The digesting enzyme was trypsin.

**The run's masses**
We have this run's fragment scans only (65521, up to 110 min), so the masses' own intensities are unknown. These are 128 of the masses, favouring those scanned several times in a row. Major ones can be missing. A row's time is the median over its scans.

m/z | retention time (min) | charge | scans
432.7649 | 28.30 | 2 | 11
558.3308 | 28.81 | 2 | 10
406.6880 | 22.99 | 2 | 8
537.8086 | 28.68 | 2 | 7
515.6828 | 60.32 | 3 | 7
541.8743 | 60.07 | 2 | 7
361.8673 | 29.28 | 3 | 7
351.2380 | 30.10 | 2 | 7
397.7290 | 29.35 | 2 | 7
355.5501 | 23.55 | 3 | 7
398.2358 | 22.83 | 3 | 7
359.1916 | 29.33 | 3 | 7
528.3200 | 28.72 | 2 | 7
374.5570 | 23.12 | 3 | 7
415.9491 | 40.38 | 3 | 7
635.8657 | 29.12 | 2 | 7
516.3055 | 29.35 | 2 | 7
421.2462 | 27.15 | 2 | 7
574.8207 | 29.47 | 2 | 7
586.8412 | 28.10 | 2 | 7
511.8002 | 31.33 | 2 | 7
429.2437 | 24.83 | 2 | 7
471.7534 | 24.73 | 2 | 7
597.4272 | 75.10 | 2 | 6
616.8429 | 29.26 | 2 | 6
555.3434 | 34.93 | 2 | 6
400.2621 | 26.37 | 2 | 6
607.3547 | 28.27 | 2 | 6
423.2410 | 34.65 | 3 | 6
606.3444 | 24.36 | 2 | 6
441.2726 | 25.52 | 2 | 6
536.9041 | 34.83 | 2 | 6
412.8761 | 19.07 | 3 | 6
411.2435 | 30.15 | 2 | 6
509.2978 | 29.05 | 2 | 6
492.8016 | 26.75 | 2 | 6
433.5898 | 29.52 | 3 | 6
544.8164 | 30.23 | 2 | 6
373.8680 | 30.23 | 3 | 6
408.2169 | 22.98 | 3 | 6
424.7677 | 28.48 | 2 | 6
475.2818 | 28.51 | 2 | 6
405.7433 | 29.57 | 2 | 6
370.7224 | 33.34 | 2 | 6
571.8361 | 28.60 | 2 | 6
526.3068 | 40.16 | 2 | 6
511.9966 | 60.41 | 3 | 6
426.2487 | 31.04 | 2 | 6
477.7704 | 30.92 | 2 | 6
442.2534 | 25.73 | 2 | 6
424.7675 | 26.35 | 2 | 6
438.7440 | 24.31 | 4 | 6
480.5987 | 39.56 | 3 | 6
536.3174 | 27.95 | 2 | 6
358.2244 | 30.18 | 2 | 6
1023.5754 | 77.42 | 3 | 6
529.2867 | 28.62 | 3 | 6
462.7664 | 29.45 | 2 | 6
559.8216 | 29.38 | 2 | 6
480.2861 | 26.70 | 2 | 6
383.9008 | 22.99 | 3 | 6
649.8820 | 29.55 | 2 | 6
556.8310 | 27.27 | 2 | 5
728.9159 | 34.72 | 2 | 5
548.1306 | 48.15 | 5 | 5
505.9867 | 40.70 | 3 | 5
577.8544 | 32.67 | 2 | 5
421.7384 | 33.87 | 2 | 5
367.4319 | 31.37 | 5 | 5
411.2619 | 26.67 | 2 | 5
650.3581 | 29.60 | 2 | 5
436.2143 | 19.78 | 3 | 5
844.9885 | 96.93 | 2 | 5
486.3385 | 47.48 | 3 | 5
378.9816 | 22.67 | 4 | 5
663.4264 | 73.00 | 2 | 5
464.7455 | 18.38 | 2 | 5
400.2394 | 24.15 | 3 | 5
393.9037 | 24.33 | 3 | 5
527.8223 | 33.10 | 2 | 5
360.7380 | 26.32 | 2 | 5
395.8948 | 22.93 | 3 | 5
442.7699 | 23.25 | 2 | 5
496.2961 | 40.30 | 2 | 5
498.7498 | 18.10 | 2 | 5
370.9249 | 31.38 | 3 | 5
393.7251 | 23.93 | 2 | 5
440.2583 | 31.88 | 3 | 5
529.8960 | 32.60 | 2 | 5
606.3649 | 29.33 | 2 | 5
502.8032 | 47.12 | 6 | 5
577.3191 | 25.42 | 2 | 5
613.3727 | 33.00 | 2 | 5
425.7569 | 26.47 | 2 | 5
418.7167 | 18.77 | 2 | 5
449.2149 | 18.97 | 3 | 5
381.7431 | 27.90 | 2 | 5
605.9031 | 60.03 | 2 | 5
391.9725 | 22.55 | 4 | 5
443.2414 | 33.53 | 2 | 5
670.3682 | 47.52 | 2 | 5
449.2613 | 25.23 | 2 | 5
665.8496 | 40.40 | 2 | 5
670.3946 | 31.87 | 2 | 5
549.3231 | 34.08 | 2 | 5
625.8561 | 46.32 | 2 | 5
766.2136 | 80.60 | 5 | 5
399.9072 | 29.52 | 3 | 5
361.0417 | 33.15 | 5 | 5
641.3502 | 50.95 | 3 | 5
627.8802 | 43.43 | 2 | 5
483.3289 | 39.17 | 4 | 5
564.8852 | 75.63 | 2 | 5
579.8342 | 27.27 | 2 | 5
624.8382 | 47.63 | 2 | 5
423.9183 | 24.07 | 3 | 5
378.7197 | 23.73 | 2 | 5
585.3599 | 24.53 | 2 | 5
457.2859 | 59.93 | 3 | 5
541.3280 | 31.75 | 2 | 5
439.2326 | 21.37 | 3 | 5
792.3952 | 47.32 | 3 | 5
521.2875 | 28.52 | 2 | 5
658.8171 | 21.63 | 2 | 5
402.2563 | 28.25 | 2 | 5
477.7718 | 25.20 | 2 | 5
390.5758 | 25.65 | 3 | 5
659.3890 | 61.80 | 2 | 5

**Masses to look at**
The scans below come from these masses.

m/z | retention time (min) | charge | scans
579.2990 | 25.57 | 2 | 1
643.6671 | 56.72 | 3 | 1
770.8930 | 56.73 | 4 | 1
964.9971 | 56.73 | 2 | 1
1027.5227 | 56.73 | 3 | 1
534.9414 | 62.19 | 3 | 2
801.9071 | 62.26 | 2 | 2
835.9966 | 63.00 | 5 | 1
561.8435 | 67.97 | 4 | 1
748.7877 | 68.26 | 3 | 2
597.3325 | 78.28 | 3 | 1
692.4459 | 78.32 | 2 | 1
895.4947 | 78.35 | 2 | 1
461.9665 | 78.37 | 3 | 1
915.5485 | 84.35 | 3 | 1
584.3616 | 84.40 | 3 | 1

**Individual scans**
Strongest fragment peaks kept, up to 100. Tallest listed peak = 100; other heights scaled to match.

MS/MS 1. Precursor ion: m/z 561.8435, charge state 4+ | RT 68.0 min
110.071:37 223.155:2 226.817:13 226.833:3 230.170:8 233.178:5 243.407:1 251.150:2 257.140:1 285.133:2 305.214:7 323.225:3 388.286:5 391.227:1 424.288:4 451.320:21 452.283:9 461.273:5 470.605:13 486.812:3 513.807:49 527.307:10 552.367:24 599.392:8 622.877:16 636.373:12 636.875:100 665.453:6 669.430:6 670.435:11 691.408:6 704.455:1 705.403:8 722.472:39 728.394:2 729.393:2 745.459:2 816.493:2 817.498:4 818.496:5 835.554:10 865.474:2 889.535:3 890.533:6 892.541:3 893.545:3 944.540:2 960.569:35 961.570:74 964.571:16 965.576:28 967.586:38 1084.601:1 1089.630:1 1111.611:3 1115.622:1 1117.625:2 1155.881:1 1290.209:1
Interpretation: (tmtpro)-SK(tmtpro)SDVFHLGLTK(tmtpro)
Match confidence: high
Close rivals: n/a
Marked peaks: 451.320 y1, 552.367 y2, 665.453 y3, 722.472 y4, 835.554 y5, 486.812 y6^2, 513.807 b4^2, 636.875 b6^2, 705.403 b7^2, 470.605 b7^3, 527.307 b9^3, 704.455 y4-18, 223.155 HL-28 internal, 251.150 HL internal, 257.140 FH-28 internal, 285.133 FH internal, 110.071 imm. H, 305.214 cleaved tag

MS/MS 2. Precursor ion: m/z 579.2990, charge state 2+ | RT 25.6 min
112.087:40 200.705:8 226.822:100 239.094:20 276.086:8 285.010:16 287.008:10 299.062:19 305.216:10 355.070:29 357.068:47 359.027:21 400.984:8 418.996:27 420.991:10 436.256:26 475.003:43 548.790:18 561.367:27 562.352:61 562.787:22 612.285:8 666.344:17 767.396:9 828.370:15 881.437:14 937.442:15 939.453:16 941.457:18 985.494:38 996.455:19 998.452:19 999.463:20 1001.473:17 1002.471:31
Interpretation: unassigned

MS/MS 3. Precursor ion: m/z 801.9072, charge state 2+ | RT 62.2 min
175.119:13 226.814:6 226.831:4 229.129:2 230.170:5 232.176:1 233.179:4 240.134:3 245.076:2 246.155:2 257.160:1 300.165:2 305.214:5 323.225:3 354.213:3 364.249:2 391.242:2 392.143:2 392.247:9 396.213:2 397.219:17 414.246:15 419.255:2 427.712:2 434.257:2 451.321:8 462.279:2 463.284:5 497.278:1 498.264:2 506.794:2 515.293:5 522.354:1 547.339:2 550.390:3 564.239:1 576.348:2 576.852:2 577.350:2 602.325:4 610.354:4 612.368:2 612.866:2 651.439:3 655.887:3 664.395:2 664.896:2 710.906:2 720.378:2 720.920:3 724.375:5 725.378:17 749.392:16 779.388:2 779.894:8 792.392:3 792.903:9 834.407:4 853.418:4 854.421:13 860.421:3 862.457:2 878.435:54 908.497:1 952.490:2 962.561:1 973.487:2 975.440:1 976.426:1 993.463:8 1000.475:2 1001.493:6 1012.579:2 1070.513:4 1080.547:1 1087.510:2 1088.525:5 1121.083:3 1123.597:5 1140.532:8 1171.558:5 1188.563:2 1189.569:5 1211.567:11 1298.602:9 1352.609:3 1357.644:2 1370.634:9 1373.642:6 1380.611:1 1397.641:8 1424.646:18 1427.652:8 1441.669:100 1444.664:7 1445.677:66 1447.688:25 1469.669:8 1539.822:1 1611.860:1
Interpretation: (tmtpro)-SAFDEFSTPAAR
Match confidence: high
Close rivals: n/a
Marked peaks: 175.119 y1, 246.155 y2, 414.246 y4, 515.293 y5, 602.325 y6, 749.392 y7, 878.435 y8, 993.463 y9, 1140.532 y10, 1211.567 y11, 392.247 b1, 463.284 b2, 610.354 b3, 725.378 b4, 854.421 b5, 1001.493 b6, 1088.525 b7, 1189.569 b8, 229.129 y2-17, 300.165 y3-17, 397.219 y4-17, 497.278 y5-18, 498.264 y5-17, 860.421 y8-18, 1070.513 b7-18, 1171.558 b8-18, 364.249 a1, 792.903 prec-18^2, 240.134 PAA internal, 392.143 FDE internal, 305.214 cleaved tag

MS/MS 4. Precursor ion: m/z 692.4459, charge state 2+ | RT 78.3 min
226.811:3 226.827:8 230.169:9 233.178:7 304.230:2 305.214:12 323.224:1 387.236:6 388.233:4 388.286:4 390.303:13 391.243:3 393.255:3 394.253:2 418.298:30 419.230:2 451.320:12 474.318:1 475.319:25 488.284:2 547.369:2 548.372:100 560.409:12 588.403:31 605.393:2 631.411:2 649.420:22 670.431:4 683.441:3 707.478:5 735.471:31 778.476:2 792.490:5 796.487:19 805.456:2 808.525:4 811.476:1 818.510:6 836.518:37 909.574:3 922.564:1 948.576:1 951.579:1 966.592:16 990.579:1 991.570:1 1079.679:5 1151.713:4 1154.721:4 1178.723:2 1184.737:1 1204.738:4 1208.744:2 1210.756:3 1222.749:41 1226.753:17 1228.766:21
Interpretation: (tmtpro)-LGIFTPK(tmtpro)
Match confidence: high
Close rivals: n/a
Marked peaks: 451.320 y1, 548.372 y2, 649.420 y3, 796.487 y4, 909.574 y5, 966.592 y6, 418.298 b1, 475.319 b2, 588.403 b3, 735.471 b4, 836.518 b5, 631.411 y3-18, 778.476 y4-18, 948.576 y6-18, 818.510 b5-18, 390.303 a1, 560.409 a3, 707.478 a4, 808.525 a5, 683.441 prec-18^2, 419.230 GIFT internal, 305.214 cleaved tag

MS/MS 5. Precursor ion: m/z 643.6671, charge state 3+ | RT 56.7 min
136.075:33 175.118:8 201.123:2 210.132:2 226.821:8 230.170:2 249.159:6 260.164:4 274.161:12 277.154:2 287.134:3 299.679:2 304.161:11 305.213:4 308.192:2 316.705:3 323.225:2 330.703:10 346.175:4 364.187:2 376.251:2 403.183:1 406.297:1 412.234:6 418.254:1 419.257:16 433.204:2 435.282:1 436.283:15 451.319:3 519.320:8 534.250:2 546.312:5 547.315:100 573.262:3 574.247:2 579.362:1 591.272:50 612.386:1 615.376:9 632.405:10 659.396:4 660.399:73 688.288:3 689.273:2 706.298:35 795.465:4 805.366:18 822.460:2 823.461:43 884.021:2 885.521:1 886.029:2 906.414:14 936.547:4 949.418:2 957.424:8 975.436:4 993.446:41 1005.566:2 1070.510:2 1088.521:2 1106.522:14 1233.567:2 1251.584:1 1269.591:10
Interpretation: (tmtpro)-NQIYISTVDGTEER
Match confidence: high
Close rivals: n/a
Marked peaks: 175.118 y1, 304.161 y2, 433.204 y3, 534.250 y4, 591.272 y5, 706.298 y6, 805.366 y7, 403.183 y7^2, 906.414 y8, 993.446 y9, 1106.522 y10, 1269.591 y11, 419.257 b1, 547.315 b2, 660.399 b3, 823.461 b4, 936.547 b5, 287.134 y2-17, 573.262 y5-18, 574.247 y5-17, 688.288 y6-18, 689.273 y6-17, 975.436 y9-18, 1088.521 y10-18, 1251.584 y11-18, 1005.566 b6-18, 519.320 a2, 632.405 a3, 795.465 a4, 201.123 IS internal, 249.159 IY-28 internal, 277.154 IY internal, 346.175 YIS-18 internal, 364.187 YIS internal, 136.075 imm. Y, 305.213 cleaved tag

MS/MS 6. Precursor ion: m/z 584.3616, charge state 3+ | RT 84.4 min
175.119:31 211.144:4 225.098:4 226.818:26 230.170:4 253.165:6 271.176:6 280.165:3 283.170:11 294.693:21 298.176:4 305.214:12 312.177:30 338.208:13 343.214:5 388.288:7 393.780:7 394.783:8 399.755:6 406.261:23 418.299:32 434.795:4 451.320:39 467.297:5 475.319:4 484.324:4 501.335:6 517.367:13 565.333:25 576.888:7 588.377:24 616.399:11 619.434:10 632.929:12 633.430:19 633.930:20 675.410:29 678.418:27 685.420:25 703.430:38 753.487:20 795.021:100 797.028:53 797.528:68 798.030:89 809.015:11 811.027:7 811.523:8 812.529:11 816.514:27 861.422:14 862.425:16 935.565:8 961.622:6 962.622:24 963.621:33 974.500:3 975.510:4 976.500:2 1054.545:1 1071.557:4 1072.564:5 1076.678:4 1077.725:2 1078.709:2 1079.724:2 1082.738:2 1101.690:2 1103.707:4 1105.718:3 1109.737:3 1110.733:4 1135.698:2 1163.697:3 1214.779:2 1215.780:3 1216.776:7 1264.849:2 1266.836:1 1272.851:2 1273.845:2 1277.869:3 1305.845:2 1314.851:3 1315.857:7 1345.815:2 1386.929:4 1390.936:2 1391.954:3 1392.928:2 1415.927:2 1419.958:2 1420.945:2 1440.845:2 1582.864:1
Interpretation: (tmtpro)-TPLSIFLSHK(tmtpro)
Match confidence: high
Close rivals: n/a
Marked peaks: 451.320 y1, 588.377 y2, 294.693 y2^2, 675.410 y3, 338.208 y3^2, 935.565 y5, 1345.815 y9, 406.261 b1, 616.399 b3, 703.430 b4, 816.514 b5, 1163.697 b8, 685.420 b4-18, 475.319 a2, 1135.698 a8, 280.165 PLS-18 internal, 298.176 PLS internal, 305.214 cleaved tag

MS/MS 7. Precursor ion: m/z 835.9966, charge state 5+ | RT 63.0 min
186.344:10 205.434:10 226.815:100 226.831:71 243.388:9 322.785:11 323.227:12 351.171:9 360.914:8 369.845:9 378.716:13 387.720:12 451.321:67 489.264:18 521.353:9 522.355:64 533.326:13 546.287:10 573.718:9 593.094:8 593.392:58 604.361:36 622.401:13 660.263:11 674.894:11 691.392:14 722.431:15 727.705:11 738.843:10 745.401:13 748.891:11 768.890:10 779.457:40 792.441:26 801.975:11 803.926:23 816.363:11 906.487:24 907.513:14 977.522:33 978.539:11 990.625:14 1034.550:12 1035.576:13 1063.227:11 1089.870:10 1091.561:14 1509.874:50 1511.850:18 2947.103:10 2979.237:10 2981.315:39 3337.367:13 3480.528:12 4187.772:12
Interpretation: not identified

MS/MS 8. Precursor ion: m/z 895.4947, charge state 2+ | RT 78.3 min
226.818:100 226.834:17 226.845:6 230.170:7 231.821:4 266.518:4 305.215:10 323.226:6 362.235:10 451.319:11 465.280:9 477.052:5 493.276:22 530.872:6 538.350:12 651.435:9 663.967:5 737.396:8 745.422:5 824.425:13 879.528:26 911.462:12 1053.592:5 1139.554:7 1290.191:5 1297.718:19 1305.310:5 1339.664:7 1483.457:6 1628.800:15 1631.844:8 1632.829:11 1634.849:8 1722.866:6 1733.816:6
Interpretation: (tmtpro)-GMPFSSPMLSK(tmtpro)
Match confidence: high
Close rivals: n/a
Marked peaks: 451.319 y1, 538.350 y2, 651.435 y3, 879.528 y5, 1053.592 y7, 1297.718 y9, 362.235 b1, 493.276 b2, 737.396 b4, 824.425 b5, 911.462 b6, 1139.554 b8, 1339.664 b10, 465.280 a2, 305.215 cleaved tag

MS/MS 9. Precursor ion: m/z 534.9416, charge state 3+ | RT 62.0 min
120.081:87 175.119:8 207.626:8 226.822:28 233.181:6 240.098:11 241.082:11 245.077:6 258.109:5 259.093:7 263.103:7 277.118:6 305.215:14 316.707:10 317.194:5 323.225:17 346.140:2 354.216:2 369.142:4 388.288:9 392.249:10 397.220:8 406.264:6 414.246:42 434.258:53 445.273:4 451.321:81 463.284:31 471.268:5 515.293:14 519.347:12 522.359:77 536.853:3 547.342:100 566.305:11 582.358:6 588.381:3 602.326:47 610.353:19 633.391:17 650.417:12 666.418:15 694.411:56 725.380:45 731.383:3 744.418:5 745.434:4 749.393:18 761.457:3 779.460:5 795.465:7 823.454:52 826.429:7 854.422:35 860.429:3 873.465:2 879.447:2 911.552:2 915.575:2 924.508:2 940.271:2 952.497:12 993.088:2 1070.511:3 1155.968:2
The same neutral mass as scan 3, at another charge and at about the same time. Recurring here: scan 3's b3, b4, b5, y1, y4, y5, y6 and y7.
Interpretation: (tmtpro)-SAFDEFSTPAAR
Match confidence: high
Close rivals: n/a
Marked peaks: 175.119 y1, 317.194 y3, 414.246 y4, 207.626 y4^2, 515.293 y5, 602.326 y6, 749.393 y7, 392.249 b1, 463.284 b2, 610.353 b3, 725.380 b4, 854.422 b5, 397.220 y4-17, 731.383 y7-18, 860.429 y8-18, 445.273 b2-18, 1070.511 b7-18, 582.358 a3, 826.429 a5, 120.081 imm. F, 305.215 cleaved tag

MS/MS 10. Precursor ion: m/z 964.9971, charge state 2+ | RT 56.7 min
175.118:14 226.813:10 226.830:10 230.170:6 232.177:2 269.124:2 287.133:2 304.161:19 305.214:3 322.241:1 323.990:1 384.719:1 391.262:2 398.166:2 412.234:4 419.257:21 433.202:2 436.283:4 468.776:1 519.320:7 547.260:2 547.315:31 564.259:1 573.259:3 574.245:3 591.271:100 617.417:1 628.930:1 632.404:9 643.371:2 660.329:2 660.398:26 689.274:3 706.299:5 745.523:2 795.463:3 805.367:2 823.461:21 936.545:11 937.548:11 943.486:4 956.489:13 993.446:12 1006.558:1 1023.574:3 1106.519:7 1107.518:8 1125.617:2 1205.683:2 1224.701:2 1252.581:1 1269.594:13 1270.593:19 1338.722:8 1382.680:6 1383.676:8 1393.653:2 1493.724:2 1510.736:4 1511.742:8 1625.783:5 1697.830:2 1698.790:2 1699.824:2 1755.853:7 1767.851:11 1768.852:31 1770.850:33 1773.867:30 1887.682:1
Same neutral mass as scan 5, at another charge and at about the same time. The peaks in common include scan 5's y1, y2, y3, y5, y6, y7, y9 and y11.
Interpretation: (tmtpro)-NQIYISTVDGTEER
Match confidence: high
Close rivals: n/a
Marked peaks: 175.118 y1, 304.161 y2, 433.202 y3, 591.271 y5, 706.299 y6, 805.367 y7, 993.446 y9, 1269.594 y11, 1382.680 y12, 1510.736 y13, 419.257 b1, 547.315 b2, 660.398 b3, 823.461 b4, 936.545 b5, 1023.574 b6, 1338.722 b9, 287.133 y2-17, 573.259 y5-18, 574.245 y5-17, 689.274 y6-17, 643.371 b3-17, 1006.558 b6-17, 1205.683 b8-18, 391.262 a1, 519.320 a2, 632.404 a3, 795.463 a4, 956.489 prec-17^2, 305.214 cleaved tag, 937.548 b5 M+1, 1270.593 y11 M+1, 1383.676 y12 M+1

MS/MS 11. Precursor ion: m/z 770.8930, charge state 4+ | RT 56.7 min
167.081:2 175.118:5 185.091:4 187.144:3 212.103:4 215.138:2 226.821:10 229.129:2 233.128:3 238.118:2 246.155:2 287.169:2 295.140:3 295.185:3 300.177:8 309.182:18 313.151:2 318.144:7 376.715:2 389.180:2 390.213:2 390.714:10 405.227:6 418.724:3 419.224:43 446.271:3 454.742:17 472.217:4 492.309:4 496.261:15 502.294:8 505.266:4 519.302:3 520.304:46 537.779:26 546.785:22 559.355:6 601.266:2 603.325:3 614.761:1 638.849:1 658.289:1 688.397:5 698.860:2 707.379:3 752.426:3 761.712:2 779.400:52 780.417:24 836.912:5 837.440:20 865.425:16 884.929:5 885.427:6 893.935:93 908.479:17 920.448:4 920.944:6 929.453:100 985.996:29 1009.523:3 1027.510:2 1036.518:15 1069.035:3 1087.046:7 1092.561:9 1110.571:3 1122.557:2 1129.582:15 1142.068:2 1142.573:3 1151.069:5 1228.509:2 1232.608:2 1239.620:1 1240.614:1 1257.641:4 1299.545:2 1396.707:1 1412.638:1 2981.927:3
Interpretation: (tmtpro)-GGTPYGATTIAGGDGSRQPSQEELSIAR
Match confidence: high
Close rivals: n/a
Marked peaks: 175.118 y1, 246.155 y2, 446.271 y4, 559.355 y5, 688.397 y6, 1129.582 y10, 1257.641 y11, 707.379 y12^2, 779.400 y14^2, 836.912 y15^2, 865.425 y16^2, 893.935 y17^2, 929.453 y18^2, 985.996 y19^2, 1036.518 y20^2, 1087.046 y21^2, 1122.557 y22^2, 1151.069 y23^2, 1232.608 y24^2, 520.304 b3, 780.417 b5, 837.440 b6, 908.479 b7, 1009.523 b8, 1110.571 b9, 229.129 y2-17, 1239.620 y11-18, 1240.614 y11-17, 1396.707 y12-17, 698.860 y12-17^2, 884.929 y17-18^2, 885.427 y17-17^2, 920.448 y18-18^2, 920.944 y18-17^2, 1027.510 y20-18^2, 1142.068 y23-18^2, 502.294 b3-18, 1092.561 b9-18, 492.309 a3, 752.426 a5, 167.081 PS-18 internal, 185.091 PS internal, 187.144 TI-28 internal, 215.138 TI internal, 295.140 QPS-18 internal, 313.151 QPS internal, 318.144 PYG internal, 389.180 PYGA internal, 1142.573 y23-18^2 M+1

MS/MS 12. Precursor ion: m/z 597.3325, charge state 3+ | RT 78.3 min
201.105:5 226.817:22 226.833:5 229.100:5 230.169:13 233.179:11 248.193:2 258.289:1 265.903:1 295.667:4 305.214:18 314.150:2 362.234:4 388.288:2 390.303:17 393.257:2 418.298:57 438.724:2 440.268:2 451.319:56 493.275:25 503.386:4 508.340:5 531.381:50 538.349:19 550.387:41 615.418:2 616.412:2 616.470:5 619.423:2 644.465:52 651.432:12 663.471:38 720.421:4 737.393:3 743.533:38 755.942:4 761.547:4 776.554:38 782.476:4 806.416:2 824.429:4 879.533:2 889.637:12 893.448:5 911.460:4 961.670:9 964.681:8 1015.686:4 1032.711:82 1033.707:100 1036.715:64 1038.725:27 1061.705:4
Same neutral mass as scan 8, in a different charge state and at about the same time. The peaks in common include scan 8's b2, b4, b5, b6, y1, y2, y3 and y5.
Interpretation: (tmtpro)-GMPFSSPMLSK(tmtpro)
Match confidence: high
Close rivals: n/a
Marked peaks: 451.319 y1, 538.349 y2, 651.432 y3, 782.476 y4, 879.533 y5, 440.268 y5^2, 362.234 b1, 493.275 b2, 737.393 b4, 824.429 b5, 911.460 b6, 806.416 b5-18, 893.448 b6-18, 305.214 cleaved tag

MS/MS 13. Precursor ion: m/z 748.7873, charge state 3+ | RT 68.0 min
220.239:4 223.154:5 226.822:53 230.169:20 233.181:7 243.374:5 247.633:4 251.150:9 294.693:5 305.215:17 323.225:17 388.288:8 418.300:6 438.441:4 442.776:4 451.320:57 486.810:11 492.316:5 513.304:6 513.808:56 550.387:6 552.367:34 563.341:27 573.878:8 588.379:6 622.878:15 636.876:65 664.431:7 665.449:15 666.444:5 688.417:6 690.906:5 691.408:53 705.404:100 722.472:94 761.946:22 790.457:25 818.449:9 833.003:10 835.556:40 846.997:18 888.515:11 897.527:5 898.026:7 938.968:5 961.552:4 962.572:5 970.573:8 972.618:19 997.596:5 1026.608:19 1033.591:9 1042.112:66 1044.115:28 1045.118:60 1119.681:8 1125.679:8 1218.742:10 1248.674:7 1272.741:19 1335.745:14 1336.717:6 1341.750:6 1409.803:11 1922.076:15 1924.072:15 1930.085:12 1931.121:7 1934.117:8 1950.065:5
The same neutral mass as scan 1, in a different charge state and at about the same time. The peaks in common include that scan's b6^2, b7^2, y1, y2, y3, y4, y5 and y6^2.
Interpretation: (tmtpro)-SK(tmtpro)SDVFHLGLTK(tmtpro)
Match confidence: high
Close rivals: n/a
Marked peaks: 451.320 y1, 552.367 y2, 665.449 y3, 722.472 y4, 835.556 y5, 972.618 y6, 486.810 y6^2, 1119.681 y7, 1218.742 y8, 1026.608 b4, 513.808 b4^2, 1125.679 b5, 563.341 b5^2, 1272.741 b6, 636.876 b6^2, 1409.803 b7, 705.404 b7^2, 761.946 b8^2, 790.457 b9^2, 846.997 b10^2, 897.527 b11^2, 888.515 b11-18^2, 223.154 HL-28 internal, 251.150 HL internal, 305.215 cleaved tag, 898.026 b11^2 M+1

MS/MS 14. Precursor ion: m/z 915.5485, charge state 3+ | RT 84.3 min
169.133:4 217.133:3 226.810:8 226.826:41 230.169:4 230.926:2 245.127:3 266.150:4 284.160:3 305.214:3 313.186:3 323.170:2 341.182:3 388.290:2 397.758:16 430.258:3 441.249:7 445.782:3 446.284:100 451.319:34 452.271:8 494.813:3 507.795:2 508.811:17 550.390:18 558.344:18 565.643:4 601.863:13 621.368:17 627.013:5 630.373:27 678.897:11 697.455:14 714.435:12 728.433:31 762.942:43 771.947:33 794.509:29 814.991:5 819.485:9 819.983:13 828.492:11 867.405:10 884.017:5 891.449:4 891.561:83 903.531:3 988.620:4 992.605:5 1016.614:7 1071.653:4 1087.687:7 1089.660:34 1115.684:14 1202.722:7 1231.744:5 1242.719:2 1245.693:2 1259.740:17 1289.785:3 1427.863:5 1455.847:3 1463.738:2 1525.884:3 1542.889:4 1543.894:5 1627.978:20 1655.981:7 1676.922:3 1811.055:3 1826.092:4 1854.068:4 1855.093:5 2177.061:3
Interpretation: (tmtpro)-RGANVTLVSGPVSLPTPPFVK(tmtpro)
Match confidence: high
Close rivals: n/a
Marked peaks: 451.319 y1, 550.390 y2, 697.455 y3, 794.509 y4, 397.758 y4^2, 891.561 y5, 446.284 y5^2, 992.605 y6, 1089.660 y7, 1289.785 y9, 903.531 b6, 452.271 b6^2, 1016.614 b7, 508.811 b7^2, 1115.684 b8, 558.344 b8^2, 1202.722 b9, 601.863 b9^2, 1259.740 b10, 630.373 b10^2, 678.897 b11^2, 1455.847 b12, 728.433 b12^2, 1542.889 b13, 771.947 b13^2, 1655.981 b14, 828.492 b14^2, 1854.068 b16, 1071.653 y7-18, 1242.719 b10-17, 621.368 b10-18^2, 762.942 b13-18^2, 819.485 b14-18^2, 819.983 b14-17^2, 988.620 a7, 1087.687 a8, 1231.744 a10, 1427.863 a12, 1627.978 a14, 217.133 PF-28 internal, 245.127 PF internal, 266.150 PVS-18 internal, 284.160 PVS internal, 341.182 VSGP internal, 441.249 PPFV internal, 305.214 cleaved tag, 1543.894 b13 M+1

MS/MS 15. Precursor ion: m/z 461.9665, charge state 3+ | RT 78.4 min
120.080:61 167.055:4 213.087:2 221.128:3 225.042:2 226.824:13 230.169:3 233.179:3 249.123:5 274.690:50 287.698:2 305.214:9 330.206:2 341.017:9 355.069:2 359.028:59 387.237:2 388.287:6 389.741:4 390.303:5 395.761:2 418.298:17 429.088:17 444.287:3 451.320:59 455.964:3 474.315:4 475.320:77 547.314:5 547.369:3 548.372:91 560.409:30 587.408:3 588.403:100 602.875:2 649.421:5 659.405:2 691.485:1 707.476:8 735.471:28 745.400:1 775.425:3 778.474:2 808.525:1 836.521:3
The same neutral mass as scan 4, at another charge and at about the same time. Recurring here: scan 4's b1, b2, b3, b4, b5, y1, y2 and y3.
Interpretation: (tmtpro)-LGIFTPK(tmtpro)
Match confidence: high
Close rivals: n/a
Marked peaks: 451.320 y1, 548.372 y2, 274.690 y2^2, 649.421 y3, 418.298 b1, 475.320 b2, 588.403 b3, 735.471 b4, 836.521 b5, 778.474 y4-18, 389.741 y4-18^2, 390.303 a1, 560.409 a3, 707.476 a4, 808.525 a5, 455.964 prec-18^3, 221.128 FT-28 internal, 249.123 FT internal, 120.080 imm. F, 305.214 cleaved tag

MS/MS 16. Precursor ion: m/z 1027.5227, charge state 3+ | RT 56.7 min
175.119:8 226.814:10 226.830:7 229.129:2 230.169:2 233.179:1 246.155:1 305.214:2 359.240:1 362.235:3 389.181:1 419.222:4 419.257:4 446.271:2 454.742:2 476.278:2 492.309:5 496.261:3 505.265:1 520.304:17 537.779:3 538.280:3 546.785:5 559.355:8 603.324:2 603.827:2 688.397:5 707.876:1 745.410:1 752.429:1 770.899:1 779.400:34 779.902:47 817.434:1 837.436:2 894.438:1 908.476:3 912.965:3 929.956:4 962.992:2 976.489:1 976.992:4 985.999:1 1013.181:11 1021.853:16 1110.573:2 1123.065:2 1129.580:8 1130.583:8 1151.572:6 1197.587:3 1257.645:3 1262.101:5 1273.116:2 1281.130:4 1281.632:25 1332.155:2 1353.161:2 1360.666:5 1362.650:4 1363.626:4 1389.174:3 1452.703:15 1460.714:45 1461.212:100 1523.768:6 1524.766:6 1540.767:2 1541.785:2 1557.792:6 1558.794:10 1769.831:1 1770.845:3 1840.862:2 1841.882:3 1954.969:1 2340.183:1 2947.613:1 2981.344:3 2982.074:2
The same neutral mass as scan 11, at another charge and at about the same time. Recurring here: scan 11's y2, y4, y5, y6, y10, y11, y14^2 and y19^2.
Interpretation: (tmtpro)-GGTPYGATTIAGGDGSRQPSQEELSIAR
Match confidence: high
Close rivals: n/a
Marked peaks: 175.119 y1, 246.155 y2, 359.240 y3, 446.271 y4, 559.355 y5, 688.397 y6, 817.434 y7, 1129.580 y10, 1257.645 y11, 1557.792 y14, 779.400 y14^2, 985.999 y19^2, 1281.130 y25^2, 362.235 b1, 419.257 b2, 520.304 b3, 837.436 b6, 908.476 b7, 1110.573 b9, 1523.768 b14, 976.489 b18^2, 229.129 y2-17, 1540.767 y14-17, 1769.831 y17-17, 1840.862 y18-17, 976.992 y19-18^2, 1353.161 b25-17^2, 492.309 a3, 1021.853 prec-17^3, 389.181 PYGA internal, 305.214 cleaved tag, 779.902 y14^2 M+1, 1130.583 y10 M+1, 1524.766 b14 M+1, 1558.794 y14 M+1

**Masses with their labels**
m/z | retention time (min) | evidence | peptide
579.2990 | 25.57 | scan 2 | unassigned
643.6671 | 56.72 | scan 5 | (tmtpro)-NQIYISTVDGTEER
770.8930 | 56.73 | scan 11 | (tmtpro)-GGTPYGATTIAGGDGSRQPSQEELSIAR
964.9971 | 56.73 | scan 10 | (tmtpro)-NQIYISTVDGTEER
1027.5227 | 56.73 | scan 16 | (tmtpro)-GGTPYGATTIAGGDGSRQPSQEELSIAR
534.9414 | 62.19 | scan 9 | (tmtpro)-SAFDEFSTPAAR
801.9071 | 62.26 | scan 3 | (tmtpro)-SAFDEFSTPAAR
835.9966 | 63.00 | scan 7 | unassigned
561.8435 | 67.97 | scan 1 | (tmtpro)-SK(tmtpro)SDVFHLGLTK(tmtpro)
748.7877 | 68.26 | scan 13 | (tmtpro)-SK(tmtpro)SDVFHLGLTK(tmtpro)
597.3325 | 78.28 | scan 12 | (tmtpro)-GMPFSSPMLSK(tmtpro)
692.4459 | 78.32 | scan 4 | (tmtpro)-LGIFTPK(tmtpro)
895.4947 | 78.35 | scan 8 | (tmtpro)-GMPFSSPMLSK(tmtpro)
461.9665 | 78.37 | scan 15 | (tmtpro)-LGIFTPK(tmtpro)
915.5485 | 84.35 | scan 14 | (tmtpro)-RGANVTLVSGPVSLPTPPFVK(tmtpro)
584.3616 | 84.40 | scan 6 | (tmtpro)-TPLSIFLSHK(tmtpro)